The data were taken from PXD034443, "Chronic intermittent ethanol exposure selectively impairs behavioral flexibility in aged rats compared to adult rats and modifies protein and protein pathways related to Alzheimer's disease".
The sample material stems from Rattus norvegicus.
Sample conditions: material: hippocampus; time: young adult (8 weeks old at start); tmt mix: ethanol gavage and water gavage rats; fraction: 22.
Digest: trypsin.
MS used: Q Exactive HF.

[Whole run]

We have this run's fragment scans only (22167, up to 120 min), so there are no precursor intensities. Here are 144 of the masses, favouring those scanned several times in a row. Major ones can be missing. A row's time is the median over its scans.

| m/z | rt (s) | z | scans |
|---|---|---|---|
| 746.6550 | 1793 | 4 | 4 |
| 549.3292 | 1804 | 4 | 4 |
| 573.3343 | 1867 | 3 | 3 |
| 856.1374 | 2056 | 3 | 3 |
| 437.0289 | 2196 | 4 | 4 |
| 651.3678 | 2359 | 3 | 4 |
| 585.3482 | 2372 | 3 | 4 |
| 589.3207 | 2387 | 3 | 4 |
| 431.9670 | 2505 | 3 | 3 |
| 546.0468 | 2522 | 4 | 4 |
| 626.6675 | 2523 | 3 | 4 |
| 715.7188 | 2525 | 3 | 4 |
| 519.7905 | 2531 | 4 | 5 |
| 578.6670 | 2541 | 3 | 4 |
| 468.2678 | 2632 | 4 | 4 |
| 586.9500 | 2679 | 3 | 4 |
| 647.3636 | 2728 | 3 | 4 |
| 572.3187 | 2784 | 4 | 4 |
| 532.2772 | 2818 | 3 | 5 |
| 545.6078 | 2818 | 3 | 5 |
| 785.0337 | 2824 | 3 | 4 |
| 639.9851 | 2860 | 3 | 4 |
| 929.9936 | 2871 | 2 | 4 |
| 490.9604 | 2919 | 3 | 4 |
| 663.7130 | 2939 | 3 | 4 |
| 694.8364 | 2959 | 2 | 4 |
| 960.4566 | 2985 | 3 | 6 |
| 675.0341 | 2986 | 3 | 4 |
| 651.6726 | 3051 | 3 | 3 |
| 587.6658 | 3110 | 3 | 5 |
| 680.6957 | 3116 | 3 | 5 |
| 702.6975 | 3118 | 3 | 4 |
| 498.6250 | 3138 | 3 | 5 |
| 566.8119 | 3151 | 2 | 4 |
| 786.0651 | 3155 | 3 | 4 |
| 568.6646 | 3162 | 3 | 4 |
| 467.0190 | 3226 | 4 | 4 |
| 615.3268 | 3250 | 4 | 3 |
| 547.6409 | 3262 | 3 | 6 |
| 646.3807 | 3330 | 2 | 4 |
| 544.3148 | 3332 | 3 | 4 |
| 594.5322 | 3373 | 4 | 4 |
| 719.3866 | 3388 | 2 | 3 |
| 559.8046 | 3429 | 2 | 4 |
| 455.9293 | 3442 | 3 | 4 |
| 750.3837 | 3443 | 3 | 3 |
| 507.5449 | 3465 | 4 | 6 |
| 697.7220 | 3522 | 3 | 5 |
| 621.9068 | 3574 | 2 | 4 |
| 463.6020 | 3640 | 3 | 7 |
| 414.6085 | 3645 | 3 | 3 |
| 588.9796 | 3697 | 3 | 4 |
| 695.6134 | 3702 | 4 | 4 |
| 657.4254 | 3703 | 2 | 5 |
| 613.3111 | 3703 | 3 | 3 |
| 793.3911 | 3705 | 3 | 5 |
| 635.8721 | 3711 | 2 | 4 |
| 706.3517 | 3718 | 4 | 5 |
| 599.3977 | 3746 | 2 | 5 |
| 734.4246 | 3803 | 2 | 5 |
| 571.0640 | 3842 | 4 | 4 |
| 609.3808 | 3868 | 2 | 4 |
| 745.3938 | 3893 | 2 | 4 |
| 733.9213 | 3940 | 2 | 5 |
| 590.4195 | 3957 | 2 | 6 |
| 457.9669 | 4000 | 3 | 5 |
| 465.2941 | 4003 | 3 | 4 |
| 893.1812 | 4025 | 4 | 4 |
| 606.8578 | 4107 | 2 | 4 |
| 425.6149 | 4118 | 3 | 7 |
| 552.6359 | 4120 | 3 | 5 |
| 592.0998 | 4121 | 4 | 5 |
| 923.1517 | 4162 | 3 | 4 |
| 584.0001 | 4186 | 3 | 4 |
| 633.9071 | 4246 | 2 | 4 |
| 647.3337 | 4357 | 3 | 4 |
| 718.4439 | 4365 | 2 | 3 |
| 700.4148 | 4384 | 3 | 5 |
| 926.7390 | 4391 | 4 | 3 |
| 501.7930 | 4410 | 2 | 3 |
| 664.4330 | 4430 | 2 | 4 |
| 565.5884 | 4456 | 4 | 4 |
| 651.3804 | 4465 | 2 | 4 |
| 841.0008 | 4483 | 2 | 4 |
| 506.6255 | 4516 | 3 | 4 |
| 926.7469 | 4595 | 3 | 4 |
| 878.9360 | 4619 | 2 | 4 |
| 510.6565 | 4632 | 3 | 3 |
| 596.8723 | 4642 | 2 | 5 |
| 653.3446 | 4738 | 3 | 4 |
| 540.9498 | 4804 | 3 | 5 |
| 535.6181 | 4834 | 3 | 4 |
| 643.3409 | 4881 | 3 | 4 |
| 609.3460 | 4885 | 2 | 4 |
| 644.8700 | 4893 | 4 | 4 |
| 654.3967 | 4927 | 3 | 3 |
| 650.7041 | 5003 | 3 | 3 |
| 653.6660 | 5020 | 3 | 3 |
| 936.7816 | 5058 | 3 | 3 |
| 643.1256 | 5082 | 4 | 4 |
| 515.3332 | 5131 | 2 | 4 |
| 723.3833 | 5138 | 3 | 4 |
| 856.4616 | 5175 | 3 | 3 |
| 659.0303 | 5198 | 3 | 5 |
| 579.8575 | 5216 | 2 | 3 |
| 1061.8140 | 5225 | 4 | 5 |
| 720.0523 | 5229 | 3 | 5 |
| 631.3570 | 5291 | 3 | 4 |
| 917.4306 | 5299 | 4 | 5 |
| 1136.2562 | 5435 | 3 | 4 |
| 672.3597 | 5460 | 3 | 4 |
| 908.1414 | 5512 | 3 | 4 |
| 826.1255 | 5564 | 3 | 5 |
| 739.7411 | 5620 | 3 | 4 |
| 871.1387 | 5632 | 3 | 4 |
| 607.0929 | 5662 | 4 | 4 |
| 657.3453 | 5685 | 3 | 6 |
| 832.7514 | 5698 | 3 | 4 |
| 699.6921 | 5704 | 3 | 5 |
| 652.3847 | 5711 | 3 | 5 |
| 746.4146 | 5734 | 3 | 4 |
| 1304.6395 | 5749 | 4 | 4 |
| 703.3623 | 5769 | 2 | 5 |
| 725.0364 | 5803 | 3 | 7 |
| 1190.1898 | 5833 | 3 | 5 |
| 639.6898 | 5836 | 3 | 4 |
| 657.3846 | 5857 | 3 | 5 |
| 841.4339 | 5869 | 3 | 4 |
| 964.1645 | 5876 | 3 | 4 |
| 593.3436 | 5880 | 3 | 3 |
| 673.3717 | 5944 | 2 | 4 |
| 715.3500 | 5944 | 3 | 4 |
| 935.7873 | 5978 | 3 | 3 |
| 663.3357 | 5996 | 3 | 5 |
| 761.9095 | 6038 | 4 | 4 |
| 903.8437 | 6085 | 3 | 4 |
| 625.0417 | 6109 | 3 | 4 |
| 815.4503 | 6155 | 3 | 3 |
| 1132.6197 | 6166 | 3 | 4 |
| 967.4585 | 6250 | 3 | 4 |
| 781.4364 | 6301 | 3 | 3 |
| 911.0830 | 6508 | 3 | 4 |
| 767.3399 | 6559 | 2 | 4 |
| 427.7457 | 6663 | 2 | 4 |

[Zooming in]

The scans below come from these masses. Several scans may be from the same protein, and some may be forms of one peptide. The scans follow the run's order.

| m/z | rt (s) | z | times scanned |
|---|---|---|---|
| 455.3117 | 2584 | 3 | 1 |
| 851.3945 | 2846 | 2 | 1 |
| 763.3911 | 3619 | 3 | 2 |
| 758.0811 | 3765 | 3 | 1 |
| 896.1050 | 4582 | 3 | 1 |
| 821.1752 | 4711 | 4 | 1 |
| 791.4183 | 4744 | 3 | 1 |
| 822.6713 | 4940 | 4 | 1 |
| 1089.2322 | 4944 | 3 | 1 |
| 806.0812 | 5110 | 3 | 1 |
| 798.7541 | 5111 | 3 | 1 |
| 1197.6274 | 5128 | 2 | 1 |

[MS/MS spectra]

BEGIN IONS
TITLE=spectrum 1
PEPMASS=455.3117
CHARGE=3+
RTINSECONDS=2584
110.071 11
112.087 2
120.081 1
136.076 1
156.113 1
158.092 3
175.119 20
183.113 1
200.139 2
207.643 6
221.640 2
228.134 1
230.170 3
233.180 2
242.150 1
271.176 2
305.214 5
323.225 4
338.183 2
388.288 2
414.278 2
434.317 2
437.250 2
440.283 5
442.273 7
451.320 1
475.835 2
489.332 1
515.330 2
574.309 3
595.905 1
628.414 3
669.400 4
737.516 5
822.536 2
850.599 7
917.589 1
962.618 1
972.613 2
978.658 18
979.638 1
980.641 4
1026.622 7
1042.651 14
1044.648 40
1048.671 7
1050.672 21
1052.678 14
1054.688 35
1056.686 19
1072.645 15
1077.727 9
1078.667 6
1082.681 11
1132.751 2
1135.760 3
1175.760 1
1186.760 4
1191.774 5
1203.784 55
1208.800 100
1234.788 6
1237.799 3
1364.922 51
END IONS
Rank 1: not identified

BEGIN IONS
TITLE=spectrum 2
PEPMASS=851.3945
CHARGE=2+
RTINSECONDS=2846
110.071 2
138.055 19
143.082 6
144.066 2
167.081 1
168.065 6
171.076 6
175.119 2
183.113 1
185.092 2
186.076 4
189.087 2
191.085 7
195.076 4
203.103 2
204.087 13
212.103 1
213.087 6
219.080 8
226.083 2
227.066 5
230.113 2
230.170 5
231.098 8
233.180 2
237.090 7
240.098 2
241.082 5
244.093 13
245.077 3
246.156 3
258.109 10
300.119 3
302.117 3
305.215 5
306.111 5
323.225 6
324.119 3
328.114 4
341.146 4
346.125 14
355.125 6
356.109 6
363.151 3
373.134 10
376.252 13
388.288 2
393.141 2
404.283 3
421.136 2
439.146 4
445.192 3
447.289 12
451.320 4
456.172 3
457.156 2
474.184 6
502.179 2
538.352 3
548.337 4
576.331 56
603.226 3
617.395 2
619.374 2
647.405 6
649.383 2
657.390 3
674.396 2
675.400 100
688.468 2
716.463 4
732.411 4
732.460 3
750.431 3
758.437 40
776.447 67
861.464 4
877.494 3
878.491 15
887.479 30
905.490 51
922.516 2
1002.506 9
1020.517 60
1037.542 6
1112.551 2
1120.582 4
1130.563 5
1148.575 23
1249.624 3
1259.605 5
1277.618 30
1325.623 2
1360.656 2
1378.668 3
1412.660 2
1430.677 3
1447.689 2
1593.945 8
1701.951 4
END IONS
Rank 1: [+304.2071]-AAEVTEDQETSMS (prob. 99%)
Protein: Caytaxin (Atcay, Q1M168)
Labelled peaks: 675.400 (b4) | 776.447 (b5) | 1020.517 (b7) | 576.331 (b3) | 905.490 (b6) | 758.437 (b5-H2O) | 1277.618 (b9) | 887.479 (b6-H2O) | 1148.575 (b8) | 346.125 (int(TED)) | 376.252 (b1) | 244.093 (int(DQ)) | 447.289 (b2) | 373.134 (int(EDQ)) | 258.109 (int(QE)) | 1002.506 (b7-H2O) | 219.080 (y2-H2O) | 231.098 (int(TE)) | 237.090 (y2) | 171.076 (int(TS-H2O)) | 213.087 (int(TE-H2O)) | 647.405 (a4) | 355.125 (int(EDQ-H2O)) | 474.184 (int(TEDQ)) | 1259.605 (b9-H2O) | 227.066 (int(ED-H2O)) | 1130.563 (b8-H2O) | 305.215 (whole tag) | 306.111 (y3-H2O) | 1120.582 (a8) | 328.114 (int(TED-H2O)) | 548.337 (a3) | 1378.668 (b10) | 877.494 (a6) | 657.390 (b4-H2O) | 324.119 (y3) | 1249.624 (a9) | 445.192 (int(VTED)) | 245.077 (int(ED)) | 1447.689 (b11-H2O) | 240.098 (int(QE-H2O)) | 203.103 (int(TE-CO)) | 189.087 (int(TS)) | 230.113 (int(QE-CO)) | 502.179 (int(EDQE)) | 1360.656 (b10-H2O)

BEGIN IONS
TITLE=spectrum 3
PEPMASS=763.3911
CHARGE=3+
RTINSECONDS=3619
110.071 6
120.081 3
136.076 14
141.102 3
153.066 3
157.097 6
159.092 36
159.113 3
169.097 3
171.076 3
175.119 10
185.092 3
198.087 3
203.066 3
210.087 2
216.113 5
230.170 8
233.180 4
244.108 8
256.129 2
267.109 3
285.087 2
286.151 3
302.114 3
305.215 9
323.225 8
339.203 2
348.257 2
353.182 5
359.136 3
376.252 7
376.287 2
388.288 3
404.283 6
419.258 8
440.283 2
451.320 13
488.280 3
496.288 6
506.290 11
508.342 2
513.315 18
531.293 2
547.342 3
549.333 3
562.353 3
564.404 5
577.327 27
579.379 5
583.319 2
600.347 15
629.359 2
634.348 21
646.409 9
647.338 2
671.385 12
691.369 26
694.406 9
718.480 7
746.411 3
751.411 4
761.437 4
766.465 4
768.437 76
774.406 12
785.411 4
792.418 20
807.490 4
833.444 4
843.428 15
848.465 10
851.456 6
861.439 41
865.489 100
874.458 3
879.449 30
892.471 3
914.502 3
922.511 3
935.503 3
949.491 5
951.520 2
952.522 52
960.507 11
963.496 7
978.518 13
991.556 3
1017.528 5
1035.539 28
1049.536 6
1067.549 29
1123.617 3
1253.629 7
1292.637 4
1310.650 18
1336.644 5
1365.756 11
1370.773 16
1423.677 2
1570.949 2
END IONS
Rank 1: [+304.2071]-NSAGGTSVGWDSPPASPLQR (prob. 99%)
Protein: Alpha-1-syntrophin (Snta1, A0A8J8Y1B9)
Labelled peaks: 865.489 (y8) | 768.437 (y7) | 952.522 (y9) | 861.439 (b7-H2O) | 159.092 (immonium W) | 879.449 (b7) | 1067.549 (y10) | 1035.539 (b9) | 577.327 (b3) | 691.369 (b5) | 634.348 (b4) | 792.418 (b6) | 1310.650 (y12) | 513.315 (y4) | 600.347 (y5) | 978.518 (b8) | 774.406 (b6-H2O) | 671.385 (y6) | 960.507 (b8-H2O) | 506.290 (b2) | 848.465 (y8-NH3) | 175.119 (y1) | 305.215 (whole tag) | 419.258 (b1) | 244.108 (int(GW)) | 1253.629 (y11) | 157.097 (int(VG)) | 1049.536 (y10-H2O) | 496.288 (y4-NH3) | 851.456 (a7) | 216.113 (int(GW-CO)) | 1336.644 (b11) | 1017.528 (b9-H2O) | 353.182 (int(SPPA)) | 1292.637 (y12-H2O) | 751.411 (y7-NH3) | 359.136 (int(GWD)) | 549.333 (a3) | 185.092 (int(SP)) | 141.102 (int(PA-CO)) | 203.066 (int(DS)) | 935.503 (y9-NH3) | 286.151 (y2-NH3) | 169.097 (int(PA)) | 302.114 (int(WD)) | 488.280 (b2-H2O) | 583.319 (y5-NH3) | 256.129 (int(PAS)) | 1423.677 (b12) | 339.203 (int(PLQ))

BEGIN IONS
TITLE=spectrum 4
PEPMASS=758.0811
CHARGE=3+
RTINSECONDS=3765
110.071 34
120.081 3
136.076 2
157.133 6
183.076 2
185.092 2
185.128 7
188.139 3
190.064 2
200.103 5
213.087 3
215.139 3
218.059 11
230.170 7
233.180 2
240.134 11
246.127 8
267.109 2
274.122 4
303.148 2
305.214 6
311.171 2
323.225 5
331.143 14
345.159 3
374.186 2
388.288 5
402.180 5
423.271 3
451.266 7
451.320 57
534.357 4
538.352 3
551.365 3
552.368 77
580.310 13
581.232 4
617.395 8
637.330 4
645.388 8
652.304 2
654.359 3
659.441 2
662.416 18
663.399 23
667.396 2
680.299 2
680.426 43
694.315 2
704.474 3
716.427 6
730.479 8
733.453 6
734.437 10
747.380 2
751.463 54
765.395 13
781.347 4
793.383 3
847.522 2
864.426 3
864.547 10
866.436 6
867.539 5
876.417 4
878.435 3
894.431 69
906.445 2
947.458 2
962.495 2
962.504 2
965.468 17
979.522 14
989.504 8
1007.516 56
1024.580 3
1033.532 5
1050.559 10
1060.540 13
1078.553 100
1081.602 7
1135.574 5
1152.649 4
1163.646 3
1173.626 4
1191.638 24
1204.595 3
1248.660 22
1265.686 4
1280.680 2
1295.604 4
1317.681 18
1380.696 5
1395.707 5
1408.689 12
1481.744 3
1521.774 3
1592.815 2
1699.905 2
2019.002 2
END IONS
Rank 1: LTVHEGQELALGC[+57.0215]LAQTK[+304.2071] (prob. 99%)
Protein: Immunoglobulin superfamily member 8 (Igsf8, A0A8I6ANQ3)
Labelled peaks: 1078.553 (b10) | 552.368 (y2) | 894.431 (b8) | 451.320 (y1) | 1007.516 (b9) | 751.463 (y4) | 680.426 (y3) | 110.071 (immonium H) | 1191.638 (b11) | 663.399 (y3-NH3) | 1248.660 (b12) | 662.416 (y3-H2O) | 979.522 (a9) | 331.143 (int(LGC[+57.0215])) | 765.395 (b7) | 1060.540 (b10-H2O) | 580.310 (b5) | 1408.689 (b13) | 218.059 (int(GC[+57.0215])) | 734.437 (y4-NH3) | 1050.559 (a10) | 864.547 (y5) | 989.504 (b9-H2O) | 246.127 (int(C[+57.0215]L-CO)) | 451.266 (b4) | 185.128 (int(LA)) | 1081.602 (y7) | 305.214 (whole tag) | 157.133 (int(LA-CO)) | 866.436 (a8) | 733.453 (y4-H2O) | 1380.696 (a13) | 200.103 (int(AQ)) | 402.180 (int(ALGC[+57.0215])) | 1173.626 (b11-H2O) | 876.417 (b8-H2O) | 637.330 (b6) | 274.122 (int(C[+57.0215]L)) | 534.357 (y2-H2O) | 345.159 (int(C[+57.0215]LA)) | 1521.774 (b14) | 1024.580 (y6) | 423.271 (a4) | 1163.646 (a11) | 215.139 (b2) | 747.380 (b7-H2O) | 267.109 (int(HE)) | 847.522 (y5-NH3) | 190.064 (int(GC[+57.0215]-CO)) | 1592.815 (b15)

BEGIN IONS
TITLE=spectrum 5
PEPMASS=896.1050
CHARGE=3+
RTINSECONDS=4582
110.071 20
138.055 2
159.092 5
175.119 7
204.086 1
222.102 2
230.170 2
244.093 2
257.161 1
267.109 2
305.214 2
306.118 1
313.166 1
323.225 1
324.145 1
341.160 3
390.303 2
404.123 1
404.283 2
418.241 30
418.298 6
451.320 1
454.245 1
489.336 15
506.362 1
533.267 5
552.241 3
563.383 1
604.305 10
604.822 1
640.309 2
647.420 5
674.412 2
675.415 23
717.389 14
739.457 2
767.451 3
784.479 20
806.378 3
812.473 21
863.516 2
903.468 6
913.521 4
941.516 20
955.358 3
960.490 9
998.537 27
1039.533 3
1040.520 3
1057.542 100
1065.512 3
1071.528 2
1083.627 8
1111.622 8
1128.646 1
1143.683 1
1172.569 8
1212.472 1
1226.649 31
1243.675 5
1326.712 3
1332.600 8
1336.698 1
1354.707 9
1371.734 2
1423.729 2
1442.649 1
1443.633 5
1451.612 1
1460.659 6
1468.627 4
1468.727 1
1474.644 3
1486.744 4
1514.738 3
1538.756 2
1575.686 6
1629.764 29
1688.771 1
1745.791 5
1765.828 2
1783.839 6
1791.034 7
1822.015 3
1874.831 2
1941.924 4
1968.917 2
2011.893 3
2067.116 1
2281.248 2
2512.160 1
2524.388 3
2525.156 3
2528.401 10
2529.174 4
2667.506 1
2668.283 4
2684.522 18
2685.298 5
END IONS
Rank 1: [+304.2071]-LAWHEGLDQC[+57.0215]DPGWLADGSVR (prob. 99%)
Protein: Neurocan core protein (Ncan, P55067)
Labelled peaks: 1057.542 (y10) | 1226.649 (b8) | 418.241 (y4) | 1629.764 (b11) | 998.537 (b6) | 675.415 (b3) | 812.473 (b4) | 784.479 (a4) | 110.071 (immonium H) | 941.516 (b5) | 489.336 (b2) | 717.389 (y7) | 604.305 (y6) | 1354.707 (b9) | 960.490 (y9) | 1083.627 (a7) | 1172.569 (y11) | 1111.622 (b7) | 1332.600 (y12) | 175.119 (y1) | 418.298 (b1) | 1460.659 (y13) | 1783.839 (b13) | 903.468 (y8) | 1575.686 (y14) | 647.420 (a3) | 1443.633 (y13-NH3) | 159.092 (immonium W) | 1745.791 (y16) | 533.267 (y5) | 1486.744 (a10) | 913.521 (a5) | 2011.893 (y18) | 806.378 (b11-H2O 2+) | 1514.738 (b10) | 1040.520 (y10-NH3) | 1326.712 (a9) | 341.160 (int(PGW)) | 1039.533 (y10-H2O) | 1765.828 (b13-H2O) | 267.109 (int(HE)) | 640.309 (int(PGWLAD)) | 305.214 (whole tag) | 1874.831 (y17) | 244.093 (int(DQ)) | 390.303 (a1) | 604.822 (b8-H2O 2+) | 1688.771 (y15) | 1442.649 (y13-H2O) | 404.123 (int(DQC[+57.0215])) | 454.245 (int(PGWL)) | 1336.698 (b9-H2O) | 324.145 (int(WH)) | 257.161 (y2-NH3)

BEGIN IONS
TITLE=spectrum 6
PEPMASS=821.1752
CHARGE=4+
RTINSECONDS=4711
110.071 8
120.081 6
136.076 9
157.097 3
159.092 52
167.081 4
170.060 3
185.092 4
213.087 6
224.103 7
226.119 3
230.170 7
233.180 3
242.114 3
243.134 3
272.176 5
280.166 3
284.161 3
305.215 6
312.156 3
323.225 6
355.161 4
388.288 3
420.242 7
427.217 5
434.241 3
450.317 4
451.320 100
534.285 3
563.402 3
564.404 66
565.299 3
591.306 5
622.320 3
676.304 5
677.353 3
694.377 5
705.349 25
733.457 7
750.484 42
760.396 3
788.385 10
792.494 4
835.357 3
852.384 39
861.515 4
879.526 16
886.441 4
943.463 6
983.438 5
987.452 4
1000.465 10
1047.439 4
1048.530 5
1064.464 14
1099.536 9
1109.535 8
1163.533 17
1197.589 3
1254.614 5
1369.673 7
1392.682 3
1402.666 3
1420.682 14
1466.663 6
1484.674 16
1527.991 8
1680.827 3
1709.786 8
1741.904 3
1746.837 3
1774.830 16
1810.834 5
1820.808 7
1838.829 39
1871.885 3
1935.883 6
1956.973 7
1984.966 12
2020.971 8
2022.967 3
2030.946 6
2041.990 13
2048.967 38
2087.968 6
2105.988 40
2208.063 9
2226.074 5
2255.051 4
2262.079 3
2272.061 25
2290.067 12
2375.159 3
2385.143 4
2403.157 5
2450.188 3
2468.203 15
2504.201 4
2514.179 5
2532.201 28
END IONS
Rank 1: [+304.2071]-DNGNM[+15.9949]PDVPSHPQEPLGPSLEWLK[+304.2071] (prob. 50%); else [+304.2071]-DNGNM[+15.9949]PDVPSHPQEPLGPSLEWIK[+304.2071] (prob. 50%)
Mass alone cannot separate the I and L versions.
Protein: NADH dehydrogenase [ubiquinone] 1 alpha subcomplex subunit 3 (Ndufa3, A0ABK0M3U7)
Labelled peaks (first sequence): 451.320 (y1) | 564.404 (y2) | 159.092 (immonium W) | 750.484 (y3) | 2105.988 (b17) | 1838.829 (b14) | 852.384 (b5) | 2048.967 (b16) | 2532.201 (b21) | 2272.061 (b19-H2O) | 705.349 (b4) | 1163.533 (b8) | 879.526 (y4) | 1774.830 (b14-CH4SO) | 1484.674 (b11) | 2468.203 (b21-CH4SO) | 1420.682 (b11-CH4SO) | 1064.464 (b7) | 2041.990 (b17-CH4SO) | 2290.067 (b19) | 1984.966 (b16-CH4SO) | 1000.465 (b7-CH4SO) | 788.385 (b5-CH4SO) | 1099.536 (b8-CH4SO) | 2020.971 (a16) | 110.071 (immonium H) | 1709.786 (b13) | 733.457 (y3-NH3) | 224.103 (int(GPS-H2O)) | 1820.808 (b14-H2O) | 420.242 (b1) | 305.215 (whole tag) | 2087.968 (b17-H2O) | 2030.946 (b16-H2O) | 213.087 (int(PD)) | 1935.883 (b15) | 1466.663 (b11-H2O) | 1810.834 (a14) | 2226.074 (b19-CH4SO) | 2514.179 (b21-H2O) | 427.217 (int(PSLE)) | 676.304 (int(PSHPQE)) | 2403.157 (b20) | 591.306 (b3) | 355.161 (int(PQE)) | 861.515 (y4-H2O) | 167.081 (int(PS-H2O)) | 1047.439 (b7-NH3) | 2385.143 (b20-H2O) | 185.092 (int(PS)) | 2504.201 (a21) | 565.299 (int(PQEPL)) | 1871.885 (b15-CH4SO) | 534.285 (b2) | 835.357 (b5-NH3) | 242.114 (int(GPS)) | 622.320 (int(PQEPLG)) | 2375.159 (a20) | 243.134 (int(LE)) | 157.097 (int(PS-CO)) | 2262.079 (a19) | 312.156 (int(PDV)) | 226.119 (int(PQ)) | 284.161 (int(VPS)) | 677.353 (a4)

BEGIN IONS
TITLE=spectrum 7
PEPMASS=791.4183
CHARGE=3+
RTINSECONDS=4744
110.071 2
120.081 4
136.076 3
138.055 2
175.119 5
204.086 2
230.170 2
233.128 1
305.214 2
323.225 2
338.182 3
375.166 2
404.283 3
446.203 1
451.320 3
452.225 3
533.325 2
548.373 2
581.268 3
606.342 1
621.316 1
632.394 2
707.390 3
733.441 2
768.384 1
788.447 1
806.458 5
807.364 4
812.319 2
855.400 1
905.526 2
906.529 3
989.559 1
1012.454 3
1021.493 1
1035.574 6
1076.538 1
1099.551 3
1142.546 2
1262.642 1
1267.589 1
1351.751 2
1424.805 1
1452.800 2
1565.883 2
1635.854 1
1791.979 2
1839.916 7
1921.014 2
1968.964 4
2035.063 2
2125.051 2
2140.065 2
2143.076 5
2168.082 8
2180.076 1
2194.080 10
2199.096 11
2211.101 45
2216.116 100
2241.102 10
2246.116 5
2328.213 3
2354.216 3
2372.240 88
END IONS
Rank 1: no reliable match

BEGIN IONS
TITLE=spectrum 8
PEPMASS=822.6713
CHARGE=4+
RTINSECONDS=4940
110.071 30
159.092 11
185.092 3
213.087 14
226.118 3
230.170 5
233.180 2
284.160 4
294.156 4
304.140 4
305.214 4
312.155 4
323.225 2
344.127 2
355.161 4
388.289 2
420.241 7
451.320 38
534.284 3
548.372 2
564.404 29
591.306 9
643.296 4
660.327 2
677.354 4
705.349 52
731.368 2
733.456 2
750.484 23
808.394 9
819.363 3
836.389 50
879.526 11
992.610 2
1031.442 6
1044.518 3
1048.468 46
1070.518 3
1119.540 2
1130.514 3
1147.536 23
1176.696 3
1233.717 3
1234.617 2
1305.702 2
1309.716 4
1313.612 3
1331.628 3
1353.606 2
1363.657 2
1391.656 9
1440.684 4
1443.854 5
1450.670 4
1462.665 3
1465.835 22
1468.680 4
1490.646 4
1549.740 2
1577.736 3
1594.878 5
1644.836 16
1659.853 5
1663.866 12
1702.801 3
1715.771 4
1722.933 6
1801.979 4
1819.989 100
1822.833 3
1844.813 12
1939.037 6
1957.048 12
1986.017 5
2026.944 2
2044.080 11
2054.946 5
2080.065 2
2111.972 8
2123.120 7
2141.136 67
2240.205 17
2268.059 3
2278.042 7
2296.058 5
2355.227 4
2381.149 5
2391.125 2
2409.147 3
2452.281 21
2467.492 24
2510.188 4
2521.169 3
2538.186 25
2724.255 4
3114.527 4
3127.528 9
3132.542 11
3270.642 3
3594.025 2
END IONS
Rank 1: [+304.2071]-DNGNMPDVPSHPQEPLGPSLEWLK[+304.2071] with a sodium ion in place of a proton (+21.982 Da) (unlocalised) (prob. 45%); else [+304.2071]-DNGNMPDVPSHPQEPLGPSLEWIK[+304.2071] and a sodium ion in place of a proton (+21.982 Da), position not fixed by the fragments (prob. 45%)
Mass alone cannot separate the I and L versions.
Protein: NADH dehydrogenase [ubiquinone] 1 alpha subcomplex subunit 3 (Ndufa3, A0ABK0M3U7)
Labelled peaks (first sequence): 1819.989 (y13) | 2141.136 (y16) | 705.349 (b4) | 836.389 (b5) | 1048.468 (b7) | 451.320 (y1) | 110.071 (immonium H) | 564.404 (y2) | 2538.186 (b21) | 750.484 (y3) | 1147.536 (b8) | 2452.281 (y19) | 2240.205 (y17) | 213.087 (int(PD)) | 1844.813 (b14) | 1957.048 (y14) | 159.092 (immonium W) | 2044.080 (y15) | 879.526 (y4) | 591.306 (b3) | 808.394 (a5) | 2111.972 (b17) | 420.241 (b1) | 2123.120 (y16-H2O) | 2278.042 (b19-H2O) | 1939.037 (y14-H2O) | 1031.442 (b7-NH3) | 1722.933 (y12) | 1594.878 (y11) | 2296.058 (b19) | 2054.946 (b16) | 2381.149 (a20) | 1443.854 (y10) | 312.155 (int(PDV)) | 2724.255 (b22) | 1440.684 (a11) | 2510.188 (a21) | 1468.680 (b11) | 284.160 (int(VPS)) | 1801.979 (y13-H2O) | 305.214 (whole tag) | 1450.670 (b11-H2O) | 677.354 (a4) | 2355.227 (y18) | 1331.628 (b10) | 1130.514 (b8-NH3) | 1176.696 (y7) | 226.118 (int(PQ)) | 2409.147 (b20) | 534.284 (b2) | 2268.059 (a19) | 819.363 (b5-NH3) | 2521.169 (b21-NH3) | 1233.717 (y8) | 185.092 (int(PS)) | 1313.612 (b10-H2O) | 1119.540 (a8) | 992.610 (y5) | 344.127 (int(MPD)) | 2391.125 (b20-H2O) | 733.456 (y3-NH3)

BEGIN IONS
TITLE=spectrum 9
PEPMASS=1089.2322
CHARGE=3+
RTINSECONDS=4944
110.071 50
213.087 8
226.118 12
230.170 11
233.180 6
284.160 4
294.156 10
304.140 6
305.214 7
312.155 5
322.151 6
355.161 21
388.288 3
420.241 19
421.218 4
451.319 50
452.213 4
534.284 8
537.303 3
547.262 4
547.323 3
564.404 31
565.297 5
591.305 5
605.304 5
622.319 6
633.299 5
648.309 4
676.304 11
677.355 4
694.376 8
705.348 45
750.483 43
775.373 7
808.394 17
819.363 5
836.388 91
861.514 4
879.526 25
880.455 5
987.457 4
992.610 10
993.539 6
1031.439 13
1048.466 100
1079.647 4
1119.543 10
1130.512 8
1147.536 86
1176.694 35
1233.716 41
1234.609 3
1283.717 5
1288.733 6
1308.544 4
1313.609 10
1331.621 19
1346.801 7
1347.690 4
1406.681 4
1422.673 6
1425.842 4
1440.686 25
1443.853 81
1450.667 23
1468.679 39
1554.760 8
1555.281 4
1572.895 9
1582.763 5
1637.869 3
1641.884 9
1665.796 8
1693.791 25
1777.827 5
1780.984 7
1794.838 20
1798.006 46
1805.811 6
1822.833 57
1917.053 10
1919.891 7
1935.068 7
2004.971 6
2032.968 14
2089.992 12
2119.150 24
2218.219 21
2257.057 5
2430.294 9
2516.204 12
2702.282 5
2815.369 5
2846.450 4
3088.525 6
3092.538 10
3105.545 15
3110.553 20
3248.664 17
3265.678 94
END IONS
Rank 1: [+304.2071]-DNGNMPDVPSHPQEPLGPSLEWLK[+304.2071] (prob. 50%); else [+304.2071]-DNGNMPDVPSHPQEPLGPSLEWIK[+304.2071] (prob. 50%)
Mass alone cannot separate the I and L versions.
Protein: NADH dehydrogenase [ubiquinone] 1 alpha subcomplex subunit 3 (Ndufa3, A0ABK0M3U7)
Labelled peaks (first sequence): 1048.466 (b7) | 3265.678 (parent) | 836.388 (b5) | 1147.536 (b8) | 1443.853 (y10) | 1822.833 (b14) | 110.071 (immonium H) | 451.319 (y1) | 1798.006 (y13) | 705.348 (b4) | 750.483 (y3) | 1233.716 (y8) | 1468.679 (b11) | 1176.694 (y7) | 564.404 (y2) | 879.526 (y4) | 1440.686 (a11) | 1693.791 (b13) | 2119.150 (y16) | 1450.667 (b11-H2O) | 2218.219 (y17) | 355.161 (int(PQE)) | 1794.838 (a14) | 420.241 (b1) | 1331.621 (b10) | 808.394 (a5) | 2032.968 (b16) | 1031.439 (b7-NH3) | 226.118 (int(PQ)) | 2516.204 (b21) | 2089.992 (b17) | 676.304 (int(PSHPQE)) | 1119.543 (a8) | 1313.609 (b10-H2O) | 1917.053 (y14-H2O) | 992.610 (y5) | 2430.294 (y19) | 1572.895 (y11) | 1130.512 (b8-NH3) | 1665.796 (a13) | 213.087 (int(PD)) | 534.284 (b2) | 1919.891 (b15) | 1346.801 (y9) | 1780.984 (y13-NH3) | 305.214 (whole tag) | 1935.068 (y14) | 622.319 (int(PQEPLG)) | 1805.811 (b14-NH3) | 2004.971 (a16) | 322.151 (int(PSH)) | 304.140 (int(PSH-H2O)) | 2257.057 (b19-NH3) | 591.305 (b3) | 2815.369 (b23) | 312.155 (int(PDV)) | 565.297 (int(PQEPL)) | 2702.282 (b22) | 819.363 (b5-NH3) | 633.299 (int(PDVPSH)) | 1079.647 (y6) | 1425.842 (y10-H2O) | 2846.450 (y23) | 547.262 (int(PSHPQ)) | 677.355 (a4) | 421.218 (int(VPSH)) | 861.514 (y4-H2O) | 452.213 (int(PQEP)) | 284.160 (int(VPS))

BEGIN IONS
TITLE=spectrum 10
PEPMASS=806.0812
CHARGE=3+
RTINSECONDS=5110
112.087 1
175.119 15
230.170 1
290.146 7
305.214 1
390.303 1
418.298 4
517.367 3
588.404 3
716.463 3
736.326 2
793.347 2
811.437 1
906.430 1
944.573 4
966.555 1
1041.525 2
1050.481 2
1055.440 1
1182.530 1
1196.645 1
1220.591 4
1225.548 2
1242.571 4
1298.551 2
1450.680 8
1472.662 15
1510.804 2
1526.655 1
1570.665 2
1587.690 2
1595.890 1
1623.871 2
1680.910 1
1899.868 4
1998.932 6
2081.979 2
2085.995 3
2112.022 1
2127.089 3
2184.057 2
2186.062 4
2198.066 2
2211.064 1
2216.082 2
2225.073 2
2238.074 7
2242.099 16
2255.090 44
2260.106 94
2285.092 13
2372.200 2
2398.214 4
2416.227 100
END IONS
Rank 1: [+304.2071]-LVAQLDTEGIGSLGPGYEDR with a sodium ion in place of a proton (+21.982 Da); the site is not settled (prob. 90%)
Protein: Immunoglobulin superfamily member 8 (Igsf8, A0A8I6ANQ3)
Labelled peaks: 2416.227 (parent) | 2242.099 (b19) | 175.119 (y1) | 1472.662 (y14) | 290.146 (y2) | 1998.932 (y19) | 944.573 (b6) | 1220.591 (y12) | 418.298 (b1) | 1899.868 (y18) | 517.367 (b2) | 716.463 (b4) | 2127.089 (b18) | 588.404 (b3) | 793.347 (y7) | 2225.073 (b19-NH3) | 1050.481 (y10) | 1587.690 (y15) | 736.326 (y6) | 1510.804 (b12) | 1570.665 (y15-NH3) | 1680.910 (b14) | 390.303 (a1) | 906.430 (y8) | 1196.645 (b8) | 305.214 (whole tag) | 112.087 (immonium R-NH3)

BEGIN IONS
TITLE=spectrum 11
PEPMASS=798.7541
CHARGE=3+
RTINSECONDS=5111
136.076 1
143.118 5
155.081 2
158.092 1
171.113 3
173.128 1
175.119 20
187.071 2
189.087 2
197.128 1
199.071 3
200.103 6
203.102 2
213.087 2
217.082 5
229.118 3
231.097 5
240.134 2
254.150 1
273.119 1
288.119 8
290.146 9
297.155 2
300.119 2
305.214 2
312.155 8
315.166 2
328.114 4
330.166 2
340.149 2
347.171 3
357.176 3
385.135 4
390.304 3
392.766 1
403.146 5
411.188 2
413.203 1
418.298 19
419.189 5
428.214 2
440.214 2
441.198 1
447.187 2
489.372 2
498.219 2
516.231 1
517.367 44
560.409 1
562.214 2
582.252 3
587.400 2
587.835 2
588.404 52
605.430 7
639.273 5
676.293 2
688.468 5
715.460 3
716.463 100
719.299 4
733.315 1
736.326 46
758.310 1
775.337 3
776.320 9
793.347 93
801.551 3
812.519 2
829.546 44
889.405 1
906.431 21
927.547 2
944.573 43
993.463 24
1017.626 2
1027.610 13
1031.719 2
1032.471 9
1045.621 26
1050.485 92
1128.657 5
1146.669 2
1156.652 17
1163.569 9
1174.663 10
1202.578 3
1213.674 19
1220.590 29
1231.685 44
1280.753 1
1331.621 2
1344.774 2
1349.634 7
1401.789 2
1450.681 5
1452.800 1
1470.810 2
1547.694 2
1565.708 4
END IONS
Against scan 10, the neutral mass is about 21.98 Da lighter. The peaks in common include scan 10's b6, y1, y2, y6, y7, y8, y10 and y12. Moved by the same mass: scan 10's b8 to 1174.663, y14 to 1450.681, y15 to 1565.708.
Rank 1: [+304.2071]-LVAQLDTEGIGSLGPGYEDR (prob. 99%)
Protein: Immunoglobulin superfamily member 8 (Igsf8, A0A8I6ANQ3)
Labelled peaks: 716.463 (b4) | 793.347 (y7) | 1050.485 (y10) | 588.404 (b3) | 736.326 (y6) | 829.546 (b5) | 1231.685 (b9) | 517.367 (b2) | 944.573 (b6) | 1220.590 (y12) | 1045.621 (b7) | 993.463 (y9) | 906.431 (y8) | 175.119 (y1) | 1213.674 (b9-H2O) | 418.298 (b1) | 1156.652 (b8-H2O) | 1027.610 (b7-H2O) | 1174.663 (b8) | 776.320 (y7-NH3) | 290.146 (y2) | 1032.471 (y10-H2O) | 1163.569 (y11) | 288.119 (int(TEG)) | 312.155 (int(LDT-H2O)) | 1349.634 (y13) | 200.103 (int(AQ)) | 419.189 (y3) | 688.468 (a4) | 231.097 (int(TE)) | 639.273 (y5) | 217.082 (int(DT)) | 143.118 (int(VA-CO)) | 1450.681 (y14) | 403.146 (int(DTEG)) | 719.299 (y6-NH3) | 1565.708 (y15) | 1202.578 (y12-H2O) | 199.071 (int(DT-H2O)) | 390.304 (a1) | 171.113 (int(VA)) | 775.337 (y7-H2O) | 229.118 (int(LD)) | 357.176 (int(QLD)) | 582.252 (y4) | 801.551 (a5) | 1331.621 (y13-H2O) | 562.214 (int(PGYED)) | 213.087 (int(TE-H2O)) | 330.166 (int(LDT)) | 155.081 (int(GP)) | 927.547 (b6-NH3) | 489.372 (a2) | 447.187 (int(PGYE)) | 1344.774 (b10) | 1470.810 (b12-H2O) | 187.071 (int(EG)) | 812.519 (b5-NH3) | 189.087 (int(DT-CO)) | 1017.626 (a7) | 1547.694 (y15-H2O) | 428.214 (int(AQLD)) | 305.214 (whole tag) | 1146.669 (a8) | 203.102 (int(TE-CO)) | 315.166 (int(GIGS)) | 1401.789 (b11) | 889.405 (y8-NH3) | 273.119 (y2-NH3) | 136.076 (immonium Y) | 560.409 (a3) | 158.092 (y1-NH3)

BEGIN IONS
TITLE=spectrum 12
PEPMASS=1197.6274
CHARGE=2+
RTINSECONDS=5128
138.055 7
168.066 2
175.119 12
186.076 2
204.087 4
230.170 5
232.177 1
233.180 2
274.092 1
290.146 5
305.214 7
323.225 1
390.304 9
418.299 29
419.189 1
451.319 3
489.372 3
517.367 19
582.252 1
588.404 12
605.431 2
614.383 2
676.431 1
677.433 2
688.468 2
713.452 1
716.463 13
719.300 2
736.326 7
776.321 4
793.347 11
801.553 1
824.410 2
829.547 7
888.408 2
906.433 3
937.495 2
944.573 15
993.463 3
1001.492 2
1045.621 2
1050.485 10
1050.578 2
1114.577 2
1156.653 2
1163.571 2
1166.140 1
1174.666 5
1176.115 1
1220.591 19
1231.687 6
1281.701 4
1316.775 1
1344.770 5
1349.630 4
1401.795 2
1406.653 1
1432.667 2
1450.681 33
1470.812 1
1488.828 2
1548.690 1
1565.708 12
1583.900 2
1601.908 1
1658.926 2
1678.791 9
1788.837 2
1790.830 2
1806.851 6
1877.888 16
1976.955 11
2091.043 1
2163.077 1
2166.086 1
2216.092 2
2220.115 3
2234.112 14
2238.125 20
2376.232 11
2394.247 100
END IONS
Same neutral mass as scan 11, in a different charge state and at about the same time. Shared peaks include scan 11's y8, y9, y10, y11, y12, y13, y14 and y15.
Rank 1: [+304.2071]-LVAQLDTEGIGSLGPGYEDR (prob. 99%)
Protein: Immunoglobulin superfamily member 8 (Igsf8, A0A8I6ANQ3)
Labelled peaks: 2394.247 (parent) | 1450.681 (y14) | 418.299 (b1) | 517.367 (b2) | 1220.591 (y12) | 1877.888 (y18) | 944.573 (b6) | 716.463 (b4) | 175.119 (y1) | 1565.708 (y15) | 588.404 (b3) | 793.347 (y7) | 1976.955 (y19) | 1050.485 (y10) | 390.304 (a1) | 1678.791 (y16) | 736.326 (y6) | 305.214 (whole tag) | 829.547 (b5) | 1806.851 (y17) | 1231.687 (b9) | 290.146 (y2) | 1174.666 (b8) | 1344.770 (b10) | 776.321 (y7-NH3) | 1349.630 (y13) | 906.433 (y8) | 993.463 (y9) | 489.372 (a2) | 1045.621 (b7) | 688.468 (a4) | 719.300 (y6-NH3) | 1163.571 (y11) | 1488.828 (b12) | 1401.795 (b11) | 1432.667 (y14-H2O) | 1583.900 (b13-H2O) | 1658.926 (b14) | 1788.837 (y17-H2O) | 1156.653 (b8-H2O) | 1548.690 (y15-NH3) | 801.553 (a5) | 1601.908 (b13) | 582.252 (y4) | 1470.812 (b12-H2O) | 419.189 (y3) | 1316.775 (a10)

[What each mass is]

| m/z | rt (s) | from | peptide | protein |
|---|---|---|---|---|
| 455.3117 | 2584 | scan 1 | no label | - |
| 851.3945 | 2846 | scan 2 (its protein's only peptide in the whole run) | [+304.2071]-AAEVTEDQETSMS | Atcay (rests on one peptide) |
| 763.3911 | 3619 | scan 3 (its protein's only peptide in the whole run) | [+304.2071]-NSAGGTSVGWDSPPASPLQR | Snta1 (rests on one peptide) |
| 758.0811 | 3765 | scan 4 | LTVHEGQELALGC[+57.0215]LAQTK[+304.2071] | Igsf8 |
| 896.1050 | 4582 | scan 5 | [+304.2071]-LAWHEGLDQC[+57.0215]DPGWLADGSVR | Ncan |
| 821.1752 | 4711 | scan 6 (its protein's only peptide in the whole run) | [+304.2071]-DNGNM[+15.9949]PDVPSHPQEPLGPSLEWLK[+304.2071] (I or L uncertain) | Ndufa3 (rests on one peptide) |
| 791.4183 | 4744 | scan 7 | no label | - |
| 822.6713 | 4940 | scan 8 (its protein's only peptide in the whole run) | [+304.2071]-DNGNMPDVPSHPQEPLGPSLEWLK[+304.2071] + a sodium ion in place of a proton (+21.982 Da) (site open) (I or L uncertain) | Ndufa3 (rests on one peptide) |
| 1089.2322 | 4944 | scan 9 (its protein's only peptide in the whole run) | [+304.2071]-DNGNMPDVPSHPQEPLGPSLEWLK[+304.2071] (I or L uncertain) | Ndufa3 (rests on one peptide) |
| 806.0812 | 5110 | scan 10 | [+304.2071]-LVAQLDTEGIGSLGPGYEDR + a sodium ion in place of a proton (+21.982 Da) (site open) | Igsf8 |
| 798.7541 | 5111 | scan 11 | [+304.2071]-LVAQLDTEGIGSLGPGYEDR | Igsf8 |
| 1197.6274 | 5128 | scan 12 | [+304.2071]-LVAQLDTEGIGSLGPGYEDR | Igsf8 |

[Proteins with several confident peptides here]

- Scans 4, 10, 11 and 12: 2 peptides of Immunoglobulin superfamily member 8 (Igsf8, A0A8I6ANQ3). These scans cover residues 222-239 and 406-425 of its 661 residues.